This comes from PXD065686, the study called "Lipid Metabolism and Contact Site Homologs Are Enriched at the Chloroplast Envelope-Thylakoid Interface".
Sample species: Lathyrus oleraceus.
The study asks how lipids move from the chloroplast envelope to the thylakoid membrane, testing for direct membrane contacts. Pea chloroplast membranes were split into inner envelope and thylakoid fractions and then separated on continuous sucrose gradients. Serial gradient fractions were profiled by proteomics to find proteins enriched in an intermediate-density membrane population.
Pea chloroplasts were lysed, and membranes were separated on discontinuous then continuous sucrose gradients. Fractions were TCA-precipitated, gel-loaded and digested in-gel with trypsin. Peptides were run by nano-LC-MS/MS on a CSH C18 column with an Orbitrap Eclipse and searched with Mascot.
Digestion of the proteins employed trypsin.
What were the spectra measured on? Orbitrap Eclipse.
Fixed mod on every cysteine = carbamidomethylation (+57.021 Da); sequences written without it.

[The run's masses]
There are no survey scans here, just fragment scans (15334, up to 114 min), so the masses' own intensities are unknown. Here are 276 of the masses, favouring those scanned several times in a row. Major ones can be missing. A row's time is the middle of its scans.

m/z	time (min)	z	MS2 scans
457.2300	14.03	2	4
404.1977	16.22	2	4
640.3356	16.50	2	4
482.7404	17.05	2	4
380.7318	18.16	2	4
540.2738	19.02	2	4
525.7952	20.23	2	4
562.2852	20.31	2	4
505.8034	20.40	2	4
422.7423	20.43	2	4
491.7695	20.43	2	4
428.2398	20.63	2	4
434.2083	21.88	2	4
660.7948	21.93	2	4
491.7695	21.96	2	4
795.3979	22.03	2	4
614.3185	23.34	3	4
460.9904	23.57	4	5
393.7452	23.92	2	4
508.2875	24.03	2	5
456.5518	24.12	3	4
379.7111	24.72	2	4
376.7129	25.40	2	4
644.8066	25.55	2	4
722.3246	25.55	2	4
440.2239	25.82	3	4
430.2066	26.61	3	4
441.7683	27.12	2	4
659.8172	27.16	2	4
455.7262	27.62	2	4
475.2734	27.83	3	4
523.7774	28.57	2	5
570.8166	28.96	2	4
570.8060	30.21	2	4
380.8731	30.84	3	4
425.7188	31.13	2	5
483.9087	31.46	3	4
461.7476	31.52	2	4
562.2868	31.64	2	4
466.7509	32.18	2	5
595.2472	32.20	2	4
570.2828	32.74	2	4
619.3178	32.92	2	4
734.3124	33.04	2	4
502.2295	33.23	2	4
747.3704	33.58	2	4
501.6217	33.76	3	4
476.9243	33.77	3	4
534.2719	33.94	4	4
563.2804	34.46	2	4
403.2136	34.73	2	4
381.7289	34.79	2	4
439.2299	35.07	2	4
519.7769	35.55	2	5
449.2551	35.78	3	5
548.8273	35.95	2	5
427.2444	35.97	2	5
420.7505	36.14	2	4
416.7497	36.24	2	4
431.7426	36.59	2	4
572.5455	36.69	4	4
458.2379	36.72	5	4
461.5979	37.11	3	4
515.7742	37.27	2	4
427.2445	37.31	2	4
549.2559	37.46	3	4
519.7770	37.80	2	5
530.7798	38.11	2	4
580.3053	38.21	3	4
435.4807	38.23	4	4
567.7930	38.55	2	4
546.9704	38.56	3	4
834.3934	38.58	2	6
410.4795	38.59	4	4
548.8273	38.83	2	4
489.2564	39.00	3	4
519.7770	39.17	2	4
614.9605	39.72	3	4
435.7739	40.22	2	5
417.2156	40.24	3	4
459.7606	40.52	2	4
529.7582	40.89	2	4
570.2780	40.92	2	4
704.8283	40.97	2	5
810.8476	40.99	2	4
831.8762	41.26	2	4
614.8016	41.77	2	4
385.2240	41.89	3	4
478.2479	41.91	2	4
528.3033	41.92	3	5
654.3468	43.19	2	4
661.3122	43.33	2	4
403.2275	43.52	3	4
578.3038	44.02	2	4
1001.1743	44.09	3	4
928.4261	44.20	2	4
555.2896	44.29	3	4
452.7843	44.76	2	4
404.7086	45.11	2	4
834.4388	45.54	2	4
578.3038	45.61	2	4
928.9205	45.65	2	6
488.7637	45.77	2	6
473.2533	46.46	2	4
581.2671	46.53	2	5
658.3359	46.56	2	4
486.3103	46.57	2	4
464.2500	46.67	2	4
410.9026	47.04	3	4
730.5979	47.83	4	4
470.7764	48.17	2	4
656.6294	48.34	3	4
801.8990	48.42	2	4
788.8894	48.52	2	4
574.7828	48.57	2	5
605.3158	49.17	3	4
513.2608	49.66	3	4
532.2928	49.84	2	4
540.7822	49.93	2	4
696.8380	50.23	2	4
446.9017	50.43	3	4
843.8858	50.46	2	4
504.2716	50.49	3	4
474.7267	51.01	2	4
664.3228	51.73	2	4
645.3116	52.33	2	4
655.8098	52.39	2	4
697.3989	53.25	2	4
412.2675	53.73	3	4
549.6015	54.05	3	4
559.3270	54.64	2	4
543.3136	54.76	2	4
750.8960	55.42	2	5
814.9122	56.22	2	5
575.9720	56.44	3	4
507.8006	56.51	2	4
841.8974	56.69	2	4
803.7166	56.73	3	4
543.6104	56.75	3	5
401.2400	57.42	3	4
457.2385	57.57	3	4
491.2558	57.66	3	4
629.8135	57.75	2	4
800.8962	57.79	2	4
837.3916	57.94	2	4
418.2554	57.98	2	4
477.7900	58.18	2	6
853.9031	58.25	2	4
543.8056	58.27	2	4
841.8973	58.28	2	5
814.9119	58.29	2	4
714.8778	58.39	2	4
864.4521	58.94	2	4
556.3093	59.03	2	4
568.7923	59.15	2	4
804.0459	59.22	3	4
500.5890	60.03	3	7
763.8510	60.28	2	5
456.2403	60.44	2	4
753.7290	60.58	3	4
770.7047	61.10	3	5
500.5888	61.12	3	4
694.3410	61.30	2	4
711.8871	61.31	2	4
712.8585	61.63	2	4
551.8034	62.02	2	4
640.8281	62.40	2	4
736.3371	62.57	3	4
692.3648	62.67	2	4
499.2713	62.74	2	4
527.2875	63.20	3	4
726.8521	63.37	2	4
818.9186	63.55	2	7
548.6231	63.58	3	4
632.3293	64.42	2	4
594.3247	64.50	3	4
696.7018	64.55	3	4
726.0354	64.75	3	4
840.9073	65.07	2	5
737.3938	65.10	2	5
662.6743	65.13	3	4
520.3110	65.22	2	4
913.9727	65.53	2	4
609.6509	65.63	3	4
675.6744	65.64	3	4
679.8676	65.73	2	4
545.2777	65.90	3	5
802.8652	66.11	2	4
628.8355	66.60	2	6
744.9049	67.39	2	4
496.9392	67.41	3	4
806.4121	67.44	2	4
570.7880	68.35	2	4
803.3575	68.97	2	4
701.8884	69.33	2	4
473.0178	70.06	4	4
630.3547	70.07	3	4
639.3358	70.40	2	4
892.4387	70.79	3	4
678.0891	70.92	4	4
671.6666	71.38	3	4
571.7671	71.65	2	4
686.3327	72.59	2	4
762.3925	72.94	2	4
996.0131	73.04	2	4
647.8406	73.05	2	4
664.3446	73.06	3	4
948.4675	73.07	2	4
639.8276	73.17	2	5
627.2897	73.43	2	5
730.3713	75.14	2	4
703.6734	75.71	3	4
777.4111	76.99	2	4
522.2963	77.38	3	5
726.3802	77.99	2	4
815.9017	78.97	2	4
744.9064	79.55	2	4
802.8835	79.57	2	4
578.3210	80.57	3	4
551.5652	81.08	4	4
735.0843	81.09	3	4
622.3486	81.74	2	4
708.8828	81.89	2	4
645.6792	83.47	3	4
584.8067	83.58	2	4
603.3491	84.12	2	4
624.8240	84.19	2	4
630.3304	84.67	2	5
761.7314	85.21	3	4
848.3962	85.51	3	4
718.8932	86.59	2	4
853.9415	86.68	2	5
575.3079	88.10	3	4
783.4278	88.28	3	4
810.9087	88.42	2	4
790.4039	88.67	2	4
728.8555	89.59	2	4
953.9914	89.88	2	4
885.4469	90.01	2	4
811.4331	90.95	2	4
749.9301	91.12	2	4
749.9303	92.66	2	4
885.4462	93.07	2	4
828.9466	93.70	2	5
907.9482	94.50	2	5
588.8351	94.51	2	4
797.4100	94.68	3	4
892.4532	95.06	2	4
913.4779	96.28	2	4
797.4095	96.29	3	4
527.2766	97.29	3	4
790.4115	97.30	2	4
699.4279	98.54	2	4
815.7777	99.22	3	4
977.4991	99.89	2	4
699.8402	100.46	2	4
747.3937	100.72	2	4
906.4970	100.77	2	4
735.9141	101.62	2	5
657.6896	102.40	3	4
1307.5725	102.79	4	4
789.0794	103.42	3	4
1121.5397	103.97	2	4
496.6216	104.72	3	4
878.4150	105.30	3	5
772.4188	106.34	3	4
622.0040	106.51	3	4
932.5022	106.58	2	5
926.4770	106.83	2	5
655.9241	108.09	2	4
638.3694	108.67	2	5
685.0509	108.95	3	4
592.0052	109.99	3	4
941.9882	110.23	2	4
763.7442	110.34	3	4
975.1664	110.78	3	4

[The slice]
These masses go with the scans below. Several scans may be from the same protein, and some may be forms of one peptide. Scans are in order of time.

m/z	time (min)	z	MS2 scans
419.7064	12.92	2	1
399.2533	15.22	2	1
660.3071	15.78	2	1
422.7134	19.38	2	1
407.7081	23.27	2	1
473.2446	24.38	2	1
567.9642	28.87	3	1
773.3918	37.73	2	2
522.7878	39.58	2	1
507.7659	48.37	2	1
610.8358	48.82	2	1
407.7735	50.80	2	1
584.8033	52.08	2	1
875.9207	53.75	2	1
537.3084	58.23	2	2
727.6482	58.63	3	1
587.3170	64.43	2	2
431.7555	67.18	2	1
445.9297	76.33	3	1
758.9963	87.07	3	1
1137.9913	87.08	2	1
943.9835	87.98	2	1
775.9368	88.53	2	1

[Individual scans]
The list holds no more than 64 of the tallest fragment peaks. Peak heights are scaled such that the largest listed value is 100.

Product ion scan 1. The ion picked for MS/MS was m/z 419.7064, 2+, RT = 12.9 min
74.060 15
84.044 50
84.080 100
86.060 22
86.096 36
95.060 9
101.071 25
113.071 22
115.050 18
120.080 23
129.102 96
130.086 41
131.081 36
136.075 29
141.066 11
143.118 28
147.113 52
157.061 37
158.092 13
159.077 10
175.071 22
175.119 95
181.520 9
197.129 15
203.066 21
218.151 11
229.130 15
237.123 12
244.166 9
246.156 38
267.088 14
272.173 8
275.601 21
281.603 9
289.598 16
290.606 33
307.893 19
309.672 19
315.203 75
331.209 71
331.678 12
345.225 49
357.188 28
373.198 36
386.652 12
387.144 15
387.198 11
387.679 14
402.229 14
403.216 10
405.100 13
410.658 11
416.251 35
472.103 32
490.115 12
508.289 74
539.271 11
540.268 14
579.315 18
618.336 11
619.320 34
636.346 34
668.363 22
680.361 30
What each peak is:
175.119	y1
508.289	y4
84.044	immonium Q-NH3
345.225	y3
246.156	y2
636.346	y5
619.320	y5-NH3
136.075	immonium Y
101.071	immonium Q
175.071	a2
203.066	b2
229.130	y2-NH3
158.092	y1-NH3
Putative peptide: SDQYVAR
Posterior probability: 99%
Looks chimeric with: GTTYTPAK [z=2] - y1 147.113, b2 159.077, y2 218.151, y3 315.203, y4 416.251, y5 579.315, y6 680.361

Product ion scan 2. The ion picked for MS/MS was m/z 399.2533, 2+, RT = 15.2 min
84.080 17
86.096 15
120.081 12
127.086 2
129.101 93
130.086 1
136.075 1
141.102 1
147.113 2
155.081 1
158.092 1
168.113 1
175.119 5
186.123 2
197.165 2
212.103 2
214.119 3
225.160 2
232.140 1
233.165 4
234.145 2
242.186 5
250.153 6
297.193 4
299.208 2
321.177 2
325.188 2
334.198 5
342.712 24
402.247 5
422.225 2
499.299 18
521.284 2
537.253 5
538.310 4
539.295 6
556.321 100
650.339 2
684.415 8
What each peak is:
556.321	y6
342.712	y7 2+
499.299	y5
84.080	immonium K-NH3
86.096	immonium L/I
684.415	y7
539.295	y6-NH3
250.153	y5 2+
402.247	y4
242.186	b2
334.198	y7-NH3 2+
175.119	y1
325.188	GPGL internal
127.086	GP-CO internal
225.160	b2-NH3
299.208	b3
212.103	GPG internal
186.123	KG internal
232.140	y2
155.081	GP internal
158.092	y1-NH3
Putative peptide: IKGPGLGR
Posterior probability: 99%

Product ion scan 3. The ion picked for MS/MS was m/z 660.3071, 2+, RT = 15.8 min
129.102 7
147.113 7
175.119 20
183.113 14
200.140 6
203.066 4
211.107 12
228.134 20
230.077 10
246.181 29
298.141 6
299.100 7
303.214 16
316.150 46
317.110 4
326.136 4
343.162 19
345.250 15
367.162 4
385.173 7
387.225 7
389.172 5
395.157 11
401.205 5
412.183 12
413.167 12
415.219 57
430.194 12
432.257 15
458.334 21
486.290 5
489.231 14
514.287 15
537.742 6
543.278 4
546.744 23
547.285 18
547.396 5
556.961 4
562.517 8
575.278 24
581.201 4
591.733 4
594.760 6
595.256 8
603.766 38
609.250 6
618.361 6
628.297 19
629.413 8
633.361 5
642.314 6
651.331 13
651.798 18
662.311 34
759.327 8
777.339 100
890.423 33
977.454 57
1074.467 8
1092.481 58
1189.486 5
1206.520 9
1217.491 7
What each peak is:
777.339	y6
1092.481	y9
977.454	y8
316.150	DSI internal
603.766	y10 2+
662.311	y5
890.423	y7
546.744	y9 2+
228.134	b2
175.119	y1
343.162	b3
651.798	prec-NH3 2+
547.285	y4
303.214	y2
432.257	y3
489.231	y8 2+
412.183	b4-H2O
430.194	b4
413.167	b4-NH3
211.107	b2-NH3
230.077	ND internal
1206.520	y10
759.327	y6-H2O
595.256	y10-NH3 2+
1074.467	y9-H2O
299.100	NDS-H2O internal
200.140	a2
594.760	y10-H2O 2+
298.141	DSI-H2O internal
537.742	y9-H2O 2+
389.172	y6 2+
543.278	b5
317.110	NDS internal
326.136	b3-NH3
203.066	DS internal
Putative peptide: LNDSIDDDEKR
Posterior probability: 99%

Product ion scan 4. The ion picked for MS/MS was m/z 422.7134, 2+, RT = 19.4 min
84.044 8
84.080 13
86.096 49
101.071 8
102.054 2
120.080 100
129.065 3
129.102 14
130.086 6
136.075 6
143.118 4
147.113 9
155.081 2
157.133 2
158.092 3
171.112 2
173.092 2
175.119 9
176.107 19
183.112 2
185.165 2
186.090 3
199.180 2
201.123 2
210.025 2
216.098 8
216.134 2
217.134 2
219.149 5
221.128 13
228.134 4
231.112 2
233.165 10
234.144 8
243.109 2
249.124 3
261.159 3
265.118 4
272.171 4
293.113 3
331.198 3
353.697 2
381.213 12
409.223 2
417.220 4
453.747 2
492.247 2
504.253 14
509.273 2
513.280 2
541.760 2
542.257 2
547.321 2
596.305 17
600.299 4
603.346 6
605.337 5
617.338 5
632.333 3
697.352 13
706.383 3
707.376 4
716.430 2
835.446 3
What each peak is:
120.080	immonium F
596.305	y5
129.102	y1-H2O
221.128	a2
697.352	y6
84.080	immonium K-NH3
381.213	y3
147.113	y1
101.071	immonium Q
84.044	immonium Q-NH3
234.144	y2
216.098	SQ internal
130.086	y1-NH3
249.124	b2
216.134	y2-H2O
492.247	y4-NH3
509.273	y4
231.112	b2-H2O
Putative peptide: FTSQFSK
Posterior probability: 99%

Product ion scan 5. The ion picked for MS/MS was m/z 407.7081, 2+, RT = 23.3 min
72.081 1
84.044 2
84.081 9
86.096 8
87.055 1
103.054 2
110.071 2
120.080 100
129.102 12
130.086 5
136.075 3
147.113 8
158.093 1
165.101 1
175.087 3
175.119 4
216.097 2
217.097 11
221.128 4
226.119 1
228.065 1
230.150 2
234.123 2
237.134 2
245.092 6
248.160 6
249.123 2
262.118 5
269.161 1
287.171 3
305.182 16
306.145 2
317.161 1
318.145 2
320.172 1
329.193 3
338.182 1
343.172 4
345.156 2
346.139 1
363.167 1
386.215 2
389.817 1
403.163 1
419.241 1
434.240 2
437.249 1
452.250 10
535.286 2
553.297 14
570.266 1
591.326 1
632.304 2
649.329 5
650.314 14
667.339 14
What each peak is:
120.080	immonium F
305.182	y3
553.297	y5
667.339	y6
650.314	y6-NH3
129.102	y1-H2O
452.250	y4
84.081	immonium K-NH3
147.113	y1
245.092	b2-NH3
248.160	y2
130.086	y1-NH3
262.118	b2
649.329	y6-H2O
221.128	TF-CO internal
287.171	y3-H2O
535.286	y5-H2O
345.156	b3-H2O
306.145	TFG internal
230.150	y2-H2O
249.123	TF internal
216.097	NT internal
234.123	a2
434.240	y4-H2O
363.167	b3
346.139	b3-NH3
87.055	immonium N
Putative peptide: FNTFGTK
Posterior probability: 99%

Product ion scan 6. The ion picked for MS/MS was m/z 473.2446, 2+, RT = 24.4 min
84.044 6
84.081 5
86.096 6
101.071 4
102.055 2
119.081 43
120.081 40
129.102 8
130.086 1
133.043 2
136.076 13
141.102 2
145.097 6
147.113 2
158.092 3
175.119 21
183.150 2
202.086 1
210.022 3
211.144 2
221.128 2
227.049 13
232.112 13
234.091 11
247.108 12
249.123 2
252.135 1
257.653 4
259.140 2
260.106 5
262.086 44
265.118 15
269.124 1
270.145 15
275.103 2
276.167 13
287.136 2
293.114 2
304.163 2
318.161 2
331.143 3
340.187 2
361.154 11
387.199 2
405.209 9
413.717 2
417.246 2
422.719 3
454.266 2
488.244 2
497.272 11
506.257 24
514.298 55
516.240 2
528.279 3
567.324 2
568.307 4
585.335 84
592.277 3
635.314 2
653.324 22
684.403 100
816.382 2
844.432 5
What each peak is:
684.403	y6
585.335	y5
514.298	y4
262.086	b2
175.119	y1
232.112	CV-CO internal
361.154	b3
497.272	y4-NH3
234.091	a2
84.044	immonium E-H2O
86.096	immonium L/I
844.432	y7
260.106	CV internal
257.653	y4 2+
568.307	y5-NH3
422.719	y7 2+
331.143	CVA internal
158.092	y1-NH3
340.187	PLE internal
183.150	PL-CO internal
133.043	immonium C(cam)
413.717	y7-H2O 2+
567.324	y5-H2O
417.246	y3
287.136	y2-NH3
304.163	y2
102.055	immonium E
211.144	PL internal
Putative peptide: TCVAPLER
Posterior probability: 99%

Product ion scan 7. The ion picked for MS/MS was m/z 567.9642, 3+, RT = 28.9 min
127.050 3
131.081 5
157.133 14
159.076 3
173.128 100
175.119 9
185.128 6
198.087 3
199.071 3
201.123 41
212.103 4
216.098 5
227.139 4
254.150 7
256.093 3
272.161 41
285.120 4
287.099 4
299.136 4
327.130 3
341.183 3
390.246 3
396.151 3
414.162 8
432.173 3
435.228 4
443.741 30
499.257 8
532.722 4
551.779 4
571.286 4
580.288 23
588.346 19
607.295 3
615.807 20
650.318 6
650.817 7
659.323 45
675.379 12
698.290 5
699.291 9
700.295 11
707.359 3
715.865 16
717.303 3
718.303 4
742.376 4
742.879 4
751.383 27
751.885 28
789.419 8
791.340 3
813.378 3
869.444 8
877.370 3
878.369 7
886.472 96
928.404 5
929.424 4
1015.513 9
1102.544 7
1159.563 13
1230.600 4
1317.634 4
What each peak is:
173.128	a2
886.472	y8
659.323	y13 2+
201.123	b2
272.161	b3
443.741	y8 2+
751.885	y15 2+ iso1
751.383	y15 2+
580.288	y11 2+
615.807	y12 2+
588.346	y5
715.865	y14 2+
157.133	LA-CO internal
1159.563	y11
675.379	y6
175.119	y1
1015.513	y9
789.419	y7
869.444	y8-NH3
499.257	y9-H2O 2+
254.150	b3-H2O
650.817	y13-H2O 2+ iso1
1102.544	y10
650.318	y13-H2O 2+
185.128	LA internal
131.081	SA-CO internal
216.098	SAG internal
1317.634	y13
551.779	y10 2+
212.103	PN internal
1230.600	y12
742.879	y15-H2O 2+ iso1
571.286	y11-H2O 2+
742.376	y15-H2O 2+
435.228	y8-NH3 2+
299.136	PNS internal
159.076	SA internal
390.246	y3
607.295	y12-NH3 2+
198.087	SAG-H2O internal
Putative peptide: SLALSAGSEPNSPTSKR
Posterior probability: 99%

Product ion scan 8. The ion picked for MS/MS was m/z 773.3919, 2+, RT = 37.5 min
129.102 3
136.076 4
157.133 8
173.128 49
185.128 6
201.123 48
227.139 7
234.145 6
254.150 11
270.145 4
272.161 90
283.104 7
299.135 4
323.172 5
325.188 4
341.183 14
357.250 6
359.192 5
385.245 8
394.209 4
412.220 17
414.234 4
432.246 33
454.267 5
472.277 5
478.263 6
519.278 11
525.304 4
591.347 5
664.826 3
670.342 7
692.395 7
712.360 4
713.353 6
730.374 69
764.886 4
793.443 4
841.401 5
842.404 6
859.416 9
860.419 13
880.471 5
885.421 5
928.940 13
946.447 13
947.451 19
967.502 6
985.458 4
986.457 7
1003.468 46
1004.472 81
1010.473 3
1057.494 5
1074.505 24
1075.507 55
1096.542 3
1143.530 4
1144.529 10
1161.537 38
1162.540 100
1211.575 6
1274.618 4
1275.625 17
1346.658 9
Against scan 7, this peptide measures about 156.10 Da lighter. The peaks in common include scan 7's b2 and b3. Moved by the same mass: that scan's y3 to 234.145 (y2 here), y5 to 432.246 (y4 here), y6 to 519.278 (y5 here), y8 to 730.374 (y7 here), y9 to 859.416 (y8 here).
What each peak is:
272.161	b3
730.374	y7
173.128	a2
201.123	b2
1003.468	y10
1161.537	y12
432.246	y4
1074.505	y11
946.447	y9
519.278	y5
254.150	b3-H2O
859.416	y8
157.133	LA-CO internal
385.245	b4
713.353	y7-NH3
234.145	y2
185.128	LA internal
357.250	a4
454.267	b5-H2O
472.277	b5
841.401	y8-H2O
712.360	y7-H2O
299.135	PNS internal
525.304	b6-H2O
1143.530	y12-H2O
1274.618	y13
985.458	y10-H2O
414.234	y4-H2O
1010.473	b11-NH3
129.102	y1-H2O
664.826	y14-NH3 2+
Putative peptide: SLALSAGSEPNSPTSK
Posterior probability: 99%

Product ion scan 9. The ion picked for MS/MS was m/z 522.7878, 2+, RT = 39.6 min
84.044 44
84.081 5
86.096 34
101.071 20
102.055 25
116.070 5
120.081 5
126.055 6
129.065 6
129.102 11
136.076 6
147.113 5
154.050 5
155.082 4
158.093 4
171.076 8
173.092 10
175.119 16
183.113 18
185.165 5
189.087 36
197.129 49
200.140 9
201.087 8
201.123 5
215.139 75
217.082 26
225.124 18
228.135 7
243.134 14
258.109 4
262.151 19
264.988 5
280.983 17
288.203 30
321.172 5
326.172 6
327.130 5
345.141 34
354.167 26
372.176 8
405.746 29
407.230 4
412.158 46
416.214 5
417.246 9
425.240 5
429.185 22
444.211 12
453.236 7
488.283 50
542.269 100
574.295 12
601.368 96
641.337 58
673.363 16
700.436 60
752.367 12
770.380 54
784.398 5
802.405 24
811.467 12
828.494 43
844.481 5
What each peak is:
601.368	y5
700.436	y6
488.283	y4
84.044	immonium E-H2O
828.494	y7
189.087	a2
345.141	b3
86.096	immonium L/I
288.203	y2
405.746	y7-H2O 2+
217.082	b2
102.055	immonium E
101.071	immonium Q
175.119	y1
811.467	y7-NH3
444.211	b4
417.246	y3
416.214	a4
327.130	b3-H2O
158.093	y1-NH3
Putative peptide: SEQVIAEIR
Posterior probability: 99%

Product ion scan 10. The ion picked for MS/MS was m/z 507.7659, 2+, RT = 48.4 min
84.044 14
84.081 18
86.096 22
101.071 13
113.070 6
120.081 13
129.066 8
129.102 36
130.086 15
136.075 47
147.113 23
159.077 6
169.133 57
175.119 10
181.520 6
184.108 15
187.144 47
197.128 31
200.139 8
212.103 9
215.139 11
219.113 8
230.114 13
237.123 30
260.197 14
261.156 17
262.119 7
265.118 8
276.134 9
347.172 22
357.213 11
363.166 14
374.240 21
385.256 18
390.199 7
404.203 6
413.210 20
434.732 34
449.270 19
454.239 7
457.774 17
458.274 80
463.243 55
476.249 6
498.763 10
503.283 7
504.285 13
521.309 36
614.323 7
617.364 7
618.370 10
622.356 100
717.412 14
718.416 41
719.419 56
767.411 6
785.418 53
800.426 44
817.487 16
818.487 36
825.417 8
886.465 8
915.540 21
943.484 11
What each peak is:
622.356	y5
463.243	y8-H2O 2+
785.418	y6
136.075	immonium Y
129.102	y1-H2O
521.309	y4
434.732	y7-H2O 2+
237.123	TY-CO internal
147.113	y1
86.096	immonium L/I
374.240	y3
84.081	immonium K-NH3
261.156	y4 2+
130.086	y1-NH3
260.197	y2
363.166	TFN internal
230.114	b3
120.081	immonium F
101.071	a2
504.285	y4-NH3
943.484	y8
357.213	y3-NH3
498.763	prec-H2O 2+
212.103	b3-H2O
886.465	y7
265.118	TY internal
129.066	b2
262.119	FN internal
476.249	TFNL internal
159.077	GT internal
767.411	y6-H2O
Putative peptide: AGTYTFNLK
Posterior probability: 99%

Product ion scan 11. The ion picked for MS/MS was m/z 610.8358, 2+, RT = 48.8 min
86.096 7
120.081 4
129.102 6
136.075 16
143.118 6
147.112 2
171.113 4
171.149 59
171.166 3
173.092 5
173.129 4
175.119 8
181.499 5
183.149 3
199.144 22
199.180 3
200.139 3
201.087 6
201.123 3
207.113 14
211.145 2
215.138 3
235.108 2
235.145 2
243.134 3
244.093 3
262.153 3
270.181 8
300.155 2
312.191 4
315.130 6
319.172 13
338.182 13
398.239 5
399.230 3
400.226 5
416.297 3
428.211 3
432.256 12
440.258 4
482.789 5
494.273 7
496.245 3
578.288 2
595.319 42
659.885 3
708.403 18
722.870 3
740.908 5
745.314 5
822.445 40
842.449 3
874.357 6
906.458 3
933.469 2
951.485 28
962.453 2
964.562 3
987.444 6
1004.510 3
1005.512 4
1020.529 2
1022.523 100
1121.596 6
What each peak is:
1022.523	y9
171.149	a2
595.319	y5
822.445	y7
951.485	y8
199.144	b2
708.403	y6
136.075	immonium Y
319.172	y3
432.256	y4
270.181	b3
175.119	y1
86.096	immonium L/I
315.130	AEN internal
201.087	AE internal
143.118	VA-CO internal
1121.596	y10
173.092	AE-CO internal
171.113	VA internal
428.211	AENI internal
1004.510	y9-H2O
244.093	EN internal
262.153	y2
933.469	y8-H2O
578.288	y5-NH3
300.155	VAE internal
Putative peptide: VVAENIYIGSR
Posterior probability: 99%

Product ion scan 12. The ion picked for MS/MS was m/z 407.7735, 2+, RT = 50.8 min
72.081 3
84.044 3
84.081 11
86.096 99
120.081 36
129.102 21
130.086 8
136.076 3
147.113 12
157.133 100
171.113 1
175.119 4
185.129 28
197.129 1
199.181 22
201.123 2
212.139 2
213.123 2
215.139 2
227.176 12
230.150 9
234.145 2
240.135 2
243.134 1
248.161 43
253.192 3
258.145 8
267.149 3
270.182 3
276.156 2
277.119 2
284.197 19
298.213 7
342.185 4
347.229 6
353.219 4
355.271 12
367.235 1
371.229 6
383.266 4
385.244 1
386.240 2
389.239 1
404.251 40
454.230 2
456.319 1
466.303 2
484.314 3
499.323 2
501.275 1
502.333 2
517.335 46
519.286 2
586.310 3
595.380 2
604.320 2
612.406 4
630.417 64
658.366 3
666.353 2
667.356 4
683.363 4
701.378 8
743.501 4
What each peak is:
157.133	a2
86.096	immonium L/I
630.417	y6
517.335	y5
248.161	y2
404.251	y4
185.129	b2
199.181	LL-CO internal
129.102	y1-H2O
284.197	LLG internal
147.113	y1
227.176	LL internal
84.081	immonium K-NH3
230.150	y2-H2O
130.086	y1-NH3
258.145	GVT internal
298.213	b3
347.229	y3
371.229	LGVT internal
383.266	LLGV internal
743.501	y7
612.406	y6-H2O
270.182	LGV internal
72.081	immonium V
386.240	y4-H2O
240.135	GVT-H2O internal
499.323	y5-H2O
201.123	VT internal
171.113	LG internal
Putative peptide: ALLLGVTK
Posterior probability: 99%

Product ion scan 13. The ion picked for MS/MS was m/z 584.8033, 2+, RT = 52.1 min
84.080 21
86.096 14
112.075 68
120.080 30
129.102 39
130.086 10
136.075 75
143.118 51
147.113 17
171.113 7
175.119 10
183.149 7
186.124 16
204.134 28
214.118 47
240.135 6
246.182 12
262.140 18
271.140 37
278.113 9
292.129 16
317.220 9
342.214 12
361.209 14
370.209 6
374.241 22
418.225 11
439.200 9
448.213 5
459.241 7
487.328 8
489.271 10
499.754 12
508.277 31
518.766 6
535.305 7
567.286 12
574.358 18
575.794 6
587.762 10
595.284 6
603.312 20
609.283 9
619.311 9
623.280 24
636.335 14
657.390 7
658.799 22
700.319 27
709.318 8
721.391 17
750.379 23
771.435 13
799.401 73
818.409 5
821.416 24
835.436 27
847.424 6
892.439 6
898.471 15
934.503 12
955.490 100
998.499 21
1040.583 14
What each peak is:
136.075	immonium Y
143.118	a2
129.102	y1-H2O
204.134	y2
835.436	y8
374.241	y4
84.080	immonium K-NH3
998.499	y9
574.358	y6
147.113	y1
721.391	y7
86.096	immonium L/I
771.435	y8-CH4SO
934.503	y9-CH4SO
499.754	y9 2+
418.225	y8 2+
130.086	y1-NH3
317.220	y3
487.328	y5
657.390	y7-CH4SO
171.113	b2
575.794	prec-H2O 2+
818.409	y8-NH3
Putative peptide: GIYNM(+15.99)SLGIGK
Posterior probability: 99%
Looks chimeric with: GKYDLDHNSSGAATVAFNAGDVK [z=4] - b2 186.124, y2 246.182, y3 361.209, y5 489.271, y6 603.312, y7 750.379, y8 821.416

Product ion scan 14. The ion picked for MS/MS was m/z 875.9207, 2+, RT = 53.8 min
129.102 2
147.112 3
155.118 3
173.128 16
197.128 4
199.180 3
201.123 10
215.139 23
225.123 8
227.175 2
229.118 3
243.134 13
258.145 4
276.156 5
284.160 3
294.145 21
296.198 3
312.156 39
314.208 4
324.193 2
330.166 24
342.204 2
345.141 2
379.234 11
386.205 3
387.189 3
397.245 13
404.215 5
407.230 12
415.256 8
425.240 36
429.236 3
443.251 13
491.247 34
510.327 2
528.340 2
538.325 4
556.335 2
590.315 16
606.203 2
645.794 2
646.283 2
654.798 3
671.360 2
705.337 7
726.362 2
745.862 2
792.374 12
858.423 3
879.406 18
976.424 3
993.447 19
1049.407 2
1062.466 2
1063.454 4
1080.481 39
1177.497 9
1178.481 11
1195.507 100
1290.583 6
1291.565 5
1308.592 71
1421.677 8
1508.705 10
What each peak is:
1195.507	y11
1308.592	y12
312.156	b3-H2O
1080.481	y10
425.240	b4-H2O
491.247	y4
330.166	b3
215.139	a2
993.447	y9
879.406	y8
590.315	y5
173.128	LS-CO internal
243.134	b2
443.251	b4
792.374	y7
1178.481	y11-NH3
1508.705	y14
201.123	LS internal
1177.497	y11-H2O
225.123	b2-H2O
1421.677	y13
415.256	a4
705.337	y6
1290.583	y12-H2O
1291.565	y12-NH3
276.156	y2
404.215	y3
1063.454	y10-NH3
538.325	b5-H2O
314.208	LSI internal
258.145	y2-H2O
429.236	SIID internal
199.180	II-CO internal
387.189	y3-NH3
386.205	y3-H2O
229.118	ID internal
976.424	y9-NH3
296.198	LSI-H2O internal
147.112	y1
654.798	y12 2+
1062.466	y10-H2O
342.204	IID internal
556.335	b5
227.175	II internal
345.141	SQE internal
528.340	a5
645.794	y12-H2O 2+
671.360	b6
129.102	y1-H2O
646.283	y12-NH3 2+
Putative peptide: ELSIIDSNSSDVSQEK
Posterior probability: 99%

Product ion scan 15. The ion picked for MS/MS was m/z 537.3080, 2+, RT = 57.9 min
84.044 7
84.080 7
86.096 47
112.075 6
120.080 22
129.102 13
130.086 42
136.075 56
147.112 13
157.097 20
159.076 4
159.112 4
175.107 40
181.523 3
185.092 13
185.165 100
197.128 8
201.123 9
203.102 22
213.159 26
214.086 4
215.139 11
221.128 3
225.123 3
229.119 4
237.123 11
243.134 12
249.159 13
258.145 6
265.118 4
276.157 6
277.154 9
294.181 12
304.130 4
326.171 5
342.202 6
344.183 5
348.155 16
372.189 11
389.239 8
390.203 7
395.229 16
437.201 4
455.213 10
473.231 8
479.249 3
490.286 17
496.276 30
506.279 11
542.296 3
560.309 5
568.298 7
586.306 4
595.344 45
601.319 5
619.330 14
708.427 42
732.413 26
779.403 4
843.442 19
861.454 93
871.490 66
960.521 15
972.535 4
What each peak is:
185.165	a2
861.454	y7
86.096	immonium L/I
130.086	y1-NH3
213.159	b2
732.413	y6
843.442	y7-H2O
490.286	y4
960.521	y8
619.330	y5
129.102	y1-H2O
147.112	y1
243.134	EL internal
215.139	TL internal
201.123	VE-CO internal
197.128	TL-H2O internal
389.239	y3
84.080	immonium K-NH3
84.044	immonium E-H2O
276.157	y2
342.202	b3
258.145	y2-H2O
344.183	LET internal
326.171	LET-H2O internal
601.319	y5-H2O
229.119	VE internal
225.123	EL-H2O internal
Putative peptide: LVELETLEK
Posterior probability: 99%
Looks chimeric with: TTYLVTTFK [z=2] - b2 203.102, y2 294.181, y3 395.229, b4 479.249, y4 496.276, y5 595.344, y6 708.427, y7 871.490, y8 972.535

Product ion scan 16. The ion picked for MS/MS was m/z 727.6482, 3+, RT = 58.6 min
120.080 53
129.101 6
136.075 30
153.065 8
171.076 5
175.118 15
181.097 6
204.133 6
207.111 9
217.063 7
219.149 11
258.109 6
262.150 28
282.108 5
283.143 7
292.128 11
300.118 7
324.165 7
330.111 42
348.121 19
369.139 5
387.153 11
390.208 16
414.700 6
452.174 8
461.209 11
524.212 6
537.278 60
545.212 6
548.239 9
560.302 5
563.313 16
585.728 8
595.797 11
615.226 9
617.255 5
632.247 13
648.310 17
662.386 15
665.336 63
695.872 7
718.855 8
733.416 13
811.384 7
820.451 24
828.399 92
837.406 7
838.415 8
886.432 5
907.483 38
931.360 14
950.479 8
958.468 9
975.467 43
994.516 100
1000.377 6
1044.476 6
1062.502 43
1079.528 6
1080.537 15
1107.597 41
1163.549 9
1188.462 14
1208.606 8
What each peak is:
828.399	y6
665.336	y5
537.278	y4
120.080	immonium F
975.467	y7
1062.502	y8
136.075	immonium Y
262.150	y2
648.310	y5-NH3
390.208	y3
175.118	y1
931.360	b9
1188.462	b12-H2O
632.247	b6
292.128	YQ internal
387.153	SPSD internal
1163.549	y9
615.226	b6-NH3
300.118	PSD internal
324.165	y5-H2O 2+
414.700	y6 2+
129.101	a2
545.212	b5
1000.377	b10-H2O
282.108	PSD-H2O internal
Putative peptide: VGNNCSPSDSTSFYQFQSR
Posterior probability: 99%

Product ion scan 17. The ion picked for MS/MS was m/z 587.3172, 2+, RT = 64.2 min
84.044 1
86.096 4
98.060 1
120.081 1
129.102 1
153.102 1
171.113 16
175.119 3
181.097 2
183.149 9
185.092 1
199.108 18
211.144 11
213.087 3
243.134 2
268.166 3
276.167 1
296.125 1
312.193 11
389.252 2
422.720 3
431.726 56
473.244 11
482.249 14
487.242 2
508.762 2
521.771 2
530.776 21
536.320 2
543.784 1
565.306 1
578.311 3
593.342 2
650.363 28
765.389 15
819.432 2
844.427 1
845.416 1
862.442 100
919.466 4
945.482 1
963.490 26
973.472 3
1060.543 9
What each peak is:
862.442	y8
431.726	y8 2+
650.363	y6
963.490	y9
530.776	y10 2+
199.108	PT internal
171.113	PT-CO internal
765.389	y7
482.249	y9 2+
473.244	y9-H2O 2+
312.193	b3
211.144	b2
1060.543	y10
183.149	a2
86.096	immonium L/I
422.720	y8-H2O 2+
175.119	y1
578.311	prec-H2O 2+
213.087	PD internal
593.342	y5
521.771	y10-H2O 2+
389.252	y3
181.097	PT-H2O internal
536.320	y4
185.092	PD-CO internal
276.167	y2
845.416	y8-NH3
945.482	y9-H2O
844.427	y8-H2O
120.081	immonium F
Putative peptide: IPTPDGGFLTR
Posterior probability: 99%

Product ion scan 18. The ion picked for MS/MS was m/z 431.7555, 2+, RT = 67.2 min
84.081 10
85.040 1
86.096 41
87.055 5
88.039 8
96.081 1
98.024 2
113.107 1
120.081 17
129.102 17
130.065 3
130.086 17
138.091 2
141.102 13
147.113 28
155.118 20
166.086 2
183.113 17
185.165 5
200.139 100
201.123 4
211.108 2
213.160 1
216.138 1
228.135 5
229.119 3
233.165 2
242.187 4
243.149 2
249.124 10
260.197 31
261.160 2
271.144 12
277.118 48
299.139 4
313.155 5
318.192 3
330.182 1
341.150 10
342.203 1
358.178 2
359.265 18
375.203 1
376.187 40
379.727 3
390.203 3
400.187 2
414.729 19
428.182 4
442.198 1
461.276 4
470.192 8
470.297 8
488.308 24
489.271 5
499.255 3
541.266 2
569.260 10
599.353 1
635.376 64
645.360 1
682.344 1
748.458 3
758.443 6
What each peak is:
200.139	a2
635.376	y5
277.118	FE internal
86.096	immonium L/I
376.187	FEV internal
260.197	y2
147.113	y1
488.308	y4
359.265	y3
129.102	y1-H2O
130.086	y1-NH3
120.081	immonium F
84.081	immonium K-NH3
249.124	FE-CO internal
470.297	y4-H2O
228.135	b2
87.055	a1
185.165	VI-CO internal
489.271	IFEV internal
242.187	y2-H2O
201.123	EV-CO internal
390.203	IFE internal
229.119	EV internal
748.458	y6
318.192	y5 2+
233.165	IF-CO internal
261.160	IF internal
358.178	b3-NH3
211.108	b2-NH3
342.203	EVI internal
375.203	b3
213.160	VI internal
Putative peptide: NIFEVIK
Posterior probability: 99%

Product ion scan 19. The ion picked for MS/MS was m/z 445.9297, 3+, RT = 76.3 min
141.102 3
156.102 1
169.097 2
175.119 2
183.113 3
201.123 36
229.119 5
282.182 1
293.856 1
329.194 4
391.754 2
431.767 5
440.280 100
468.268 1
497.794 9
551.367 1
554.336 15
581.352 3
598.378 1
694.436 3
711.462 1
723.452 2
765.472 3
What each peak is:
440.280	y8 2+
201.123	a2
554.336	y10 2+
497.794	y9 2+
431.767	y8-NH3 2+
229.119	b2
329.194	y3
694.436	y6-NH3
765.472	y7-NH3
141.102	PA-CO internal
581.352	y5-NH3
169.097	PA internal
391.754	y7 2+
175.119	y1
551.367	PALLR internal
282.182	PAL internal
468.268	y4-NH3
711.462	y6
598.378	y5
Putative peptide: DLLDPALLRPGR
Posterior probability: 99%

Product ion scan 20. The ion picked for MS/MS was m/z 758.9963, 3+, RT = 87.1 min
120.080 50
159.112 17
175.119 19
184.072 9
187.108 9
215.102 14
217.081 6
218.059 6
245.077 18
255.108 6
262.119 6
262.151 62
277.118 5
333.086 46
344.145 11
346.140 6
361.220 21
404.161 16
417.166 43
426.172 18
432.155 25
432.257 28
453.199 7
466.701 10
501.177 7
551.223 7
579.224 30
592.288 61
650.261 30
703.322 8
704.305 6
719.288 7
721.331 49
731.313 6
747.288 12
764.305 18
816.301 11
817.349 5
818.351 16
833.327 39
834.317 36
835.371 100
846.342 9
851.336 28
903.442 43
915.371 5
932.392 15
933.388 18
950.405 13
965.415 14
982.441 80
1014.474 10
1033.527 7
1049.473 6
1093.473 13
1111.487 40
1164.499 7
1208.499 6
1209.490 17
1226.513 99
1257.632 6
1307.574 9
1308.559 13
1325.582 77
What each peak is:
835.371	y7
1226.513	y10
982.441	y8
1325.582	y11
262.151	y2
592.288	y5
120.080	immonium F
721.331	y6
333.086	b3
1111.487	y9
833.327	b8-H2O
834.317	b8-NH3
579.224	b5
650.261	b6
432.257	y4
851.336	b8
432.155	b4
361.220	y3
175.119	y1
245.077	DE internal
764.305	b7
933.388	b9-H2O iso1
159.112	SV-CO internal
1209.490	y10-NH3
818.351	y7-NH3
404.161	a4
932.392	b9-H2O
215.102	DV internal
965.415	y8-NH3
1308.559	y11-NH3
1093.473	y9-H2O
950.405	b9
344.145	VDE internal
1307.574	y11-H2O
187.108	SV internal
703.322	y6-H2O
1164.499	b11
704.305	y6-NH3
1208.499	y10-H2O
262.119	FN internal
217.081	DE-CO internal
1049.473	b10
218.059	b2
277.118	EF internal
Putative peptide: CGDVFANSVVDEFNECAVSR
Posterior probability: 99%

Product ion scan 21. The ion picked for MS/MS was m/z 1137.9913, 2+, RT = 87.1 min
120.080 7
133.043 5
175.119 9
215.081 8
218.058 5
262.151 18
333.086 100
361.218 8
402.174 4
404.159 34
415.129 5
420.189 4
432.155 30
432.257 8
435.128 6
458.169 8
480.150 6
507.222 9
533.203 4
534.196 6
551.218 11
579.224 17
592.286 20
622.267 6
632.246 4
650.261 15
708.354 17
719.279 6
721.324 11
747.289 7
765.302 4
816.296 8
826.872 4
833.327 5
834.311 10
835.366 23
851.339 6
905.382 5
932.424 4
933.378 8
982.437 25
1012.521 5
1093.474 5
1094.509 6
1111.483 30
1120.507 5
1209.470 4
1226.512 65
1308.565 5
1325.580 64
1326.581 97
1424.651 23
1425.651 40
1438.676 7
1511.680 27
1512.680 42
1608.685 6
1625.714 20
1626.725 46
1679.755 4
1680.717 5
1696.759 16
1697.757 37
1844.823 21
Same neutral mass as scan 20, at another charge and at about the same time. Shared peaks include that scan's y4, y5, y6, y7, y8, y9, y10 and y11.
What each peak is:
333.086	b3
1326.581	y11 iso1
1226.512	y10
1325.580	y11
1512.680	y13 iso1
404.159	a4
1111.483	y9
432.155	b4
1511.680	y13
982.437	y8
835.366	y7
1424.651	y12
592.286	y5
1625.714	y14
262.151	y2
579.224	b5
1696.759	y15
650.261	b6
721.324	y6
834.311	b8-NH3
175.119	y1
361.218	y3
432.257	y4
933.378	b9-NH3
120.080	immonium F
622.267	a6
1608.685	y14-NH3
851.339	b8
1093.474	y9-H2O
218.058	b2
133.043	a1
833.327	b8-H2O
1308.565	y11-NH3
420.189	FANS internal
632.246	b6-H2O
Putative peptide: CGDVFANSVVDEFNECAVSR
Posterior probability: 99%

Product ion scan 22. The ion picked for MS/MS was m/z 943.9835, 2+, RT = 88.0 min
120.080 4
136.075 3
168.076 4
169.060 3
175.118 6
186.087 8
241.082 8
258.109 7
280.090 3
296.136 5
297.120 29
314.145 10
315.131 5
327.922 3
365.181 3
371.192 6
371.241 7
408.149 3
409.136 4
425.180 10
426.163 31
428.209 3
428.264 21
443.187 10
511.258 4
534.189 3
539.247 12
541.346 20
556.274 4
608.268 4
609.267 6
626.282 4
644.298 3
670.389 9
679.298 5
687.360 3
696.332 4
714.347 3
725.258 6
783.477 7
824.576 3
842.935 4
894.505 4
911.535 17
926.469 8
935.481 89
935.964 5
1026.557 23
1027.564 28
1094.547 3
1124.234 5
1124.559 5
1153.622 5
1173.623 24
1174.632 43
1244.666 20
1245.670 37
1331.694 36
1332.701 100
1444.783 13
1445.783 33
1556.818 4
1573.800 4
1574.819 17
What each peak is:
935.481	prec-NH3 2+
1331.694	y12
426.163	b4-NH3
297.120	b3-NH3
1027.564	y9 iso1
1173.623	y10
1026.557	y9
428.264	y4
541.346	y5
1244.666	y11
911.535	y8
1444.783	y13
539.247	b5-NH3
443.187	b4
425.180	b4-H2O
314.145	b3
670.389	y6
186.087	b2
371.241	y3
258.109	QE internal
783.477	y7
175.118	y1
371.192	QEL internal
296.136	b3-H2O
315.131	GQE internal
1573.800	y14
894.505	y8-NH3
1556.818	y14-NH3
168.076	b2-H2O
556.274	b5
842.935	y15-NH3 2+
120.080	immonium F
626.282	b6-NH3
696.332	b7-H2O
714.347	b7
169.060	b2-NH3
Putative peptide: QGQELSAFDQLELGPVR
Posterior probability: 99%

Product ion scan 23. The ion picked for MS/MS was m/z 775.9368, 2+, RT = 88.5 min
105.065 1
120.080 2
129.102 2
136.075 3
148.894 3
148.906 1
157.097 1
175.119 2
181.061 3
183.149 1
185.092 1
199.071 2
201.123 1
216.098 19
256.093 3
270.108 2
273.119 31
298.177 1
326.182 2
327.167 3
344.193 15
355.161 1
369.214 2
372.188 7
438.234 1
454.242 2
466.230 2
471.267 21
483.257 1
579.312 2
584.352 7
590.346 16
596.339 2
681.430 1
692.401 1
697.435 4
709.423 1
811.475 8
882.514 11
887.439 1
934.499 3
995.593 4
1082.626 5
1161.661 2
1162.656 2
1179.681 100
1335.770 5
What each peak is:
1179.681	y12
273.119	b3
471.267	y5
216.098	b2
590.346	y12 2+
344.193	a4
882.514	y9
811.475	y8
584.352	y6
372.188	b4
1335.770	y14
1082.626	y11
697.435	y7
995.593	y10
256.093	b3-NH3
199.071	b2-NH3
596.339	PSLANL internal
175.119	y1
1162.656	y12-NH3
369.214	PSLA internal
454.242	y5-NH3
129.102	GV-CO internal
201.123	SL internal
355.161	b4-NH3
483.257	PSLAN internal
185.092	PS internal
298.177	PSL internal
157.097	GV internal
Putative peptide: SQGVPSLANLLPGAAR
Posterior probability: 99%

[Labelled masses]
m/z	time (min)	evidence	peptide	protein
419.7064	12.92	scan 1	SDQYVAR	NAD(P)-binding domain-containing protein (A0A9D4Y402)
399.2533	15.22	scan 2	IKGPGLGR	rps11
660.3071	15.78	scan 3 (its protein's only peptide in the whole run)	LNDSIDDDEKR	Uncharacterized protein (A0A9D5BD83) (rests on one peptide)
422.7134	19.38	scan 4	FTSQFSK	phenylalanine--tRNA ligase (A0A9D5AXP8)
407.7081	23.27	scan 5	FNTFGTK	rpoC2
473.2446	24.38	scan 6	TCVAPLER	Mitochondrial adenine nucleotide transporter BTL3 (A0A9D4WUH5)
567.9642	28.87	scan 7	SLALSAGSEPNSPTSKR	Cytochrome P450-dit2 (A0A9D5H125)
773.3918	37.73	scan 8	SLALSAGSEPNSPTSK	Cytochrome P450-dit2 (A0A9D5H125)
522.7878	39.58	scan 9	SEQVIAEIR	rpoC2
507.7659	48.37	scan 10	AGTYTFNLK	rpoC2
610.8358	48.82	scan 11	VVAENIYIGSR	rpoC2
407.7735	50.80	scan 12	ALLLGVTK	rpoC2
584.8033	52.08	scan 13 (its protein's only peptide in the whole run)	GIYNM(+15.99)SLGIGK	Uncharacterized protein (A0A9D4X2J3) (rests on one peptide)
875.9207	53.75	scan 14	ELSIIDSNSSDVSQEK	Acyl-activating enzyme 16 (A0A9D5AI35)
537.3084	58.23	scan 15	LVELETLEK	Uncharacterized protein (A0A9D4YJ12)
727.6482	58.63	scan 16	VGNNCSPSDSTSFYQFQSR	Proteasome subunit alpha type-3 (A0A9D5BF16)
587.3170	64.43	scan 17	IPTPDGGFLTR	Violaxanthin de-epoxidase (A0A9D4XP18)
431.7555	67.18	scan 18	NIFEVIK	Mitochondrial adenine nucleotide transporter BTL3 (A0A9D4WUH5)
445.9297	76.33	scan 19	DLLDPALLRPGR	Inactive ATP-dependent zinc metalloprotease FTSHI 1 (A0A9D4VH19)
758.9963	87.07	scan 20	CGDVFANSVVDEFNECAVSR	Violaxanthin de-epoxidase (A0A9D4XP18)
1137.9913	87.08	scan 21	CGDVFANSVVDEFNECAVSR	Violaxanthin de-epoxidase (A0A9D4XP18)
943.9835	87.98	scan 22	QGQELSAFDQLELGPVR	Mitochondrial adenine nucleotide transporter BTL3 (A0A9D4WUH5)
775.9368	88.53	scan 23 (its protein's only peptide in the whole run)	SQGVPSLANLLPGAAR	ER membrane protein complex subunit 7 beta-sandwich domain-containing protein (A0A9D5AA84) (rests on one peptide)

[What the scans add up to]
- Scans 5, 9, 10, 11 and 12: 5 peptides of DNA-directed RNA polymerase subunit beta'' (rpoC2, P12227). These scans cover residues 44-54, 212-229, 323-329 and 1058-1065 of its 1163 residues.
- Scans 6, 18 and 22: 3 peptides of Mitochondrial adenine nucleotide transporter BTL3 (KIW84_054018, A0A9D4WUH5). These scans cover residues 146-153, 166-172 and 323-339 of its 424 residues.
- Scans 7 and 8: 2 peptides of Cytochrome P450-dit2 (KIW84_015703, A0A9D5H125). These scans cover residues 243-259 of its 562 residues.
- Scans 17, 20 and 21: 2 peptides of Violaxanthin de-epoxidase (KIW84_030223, A0A9D4XP18). These scans cover residues 173-192 and 261-271 of its 467 residues.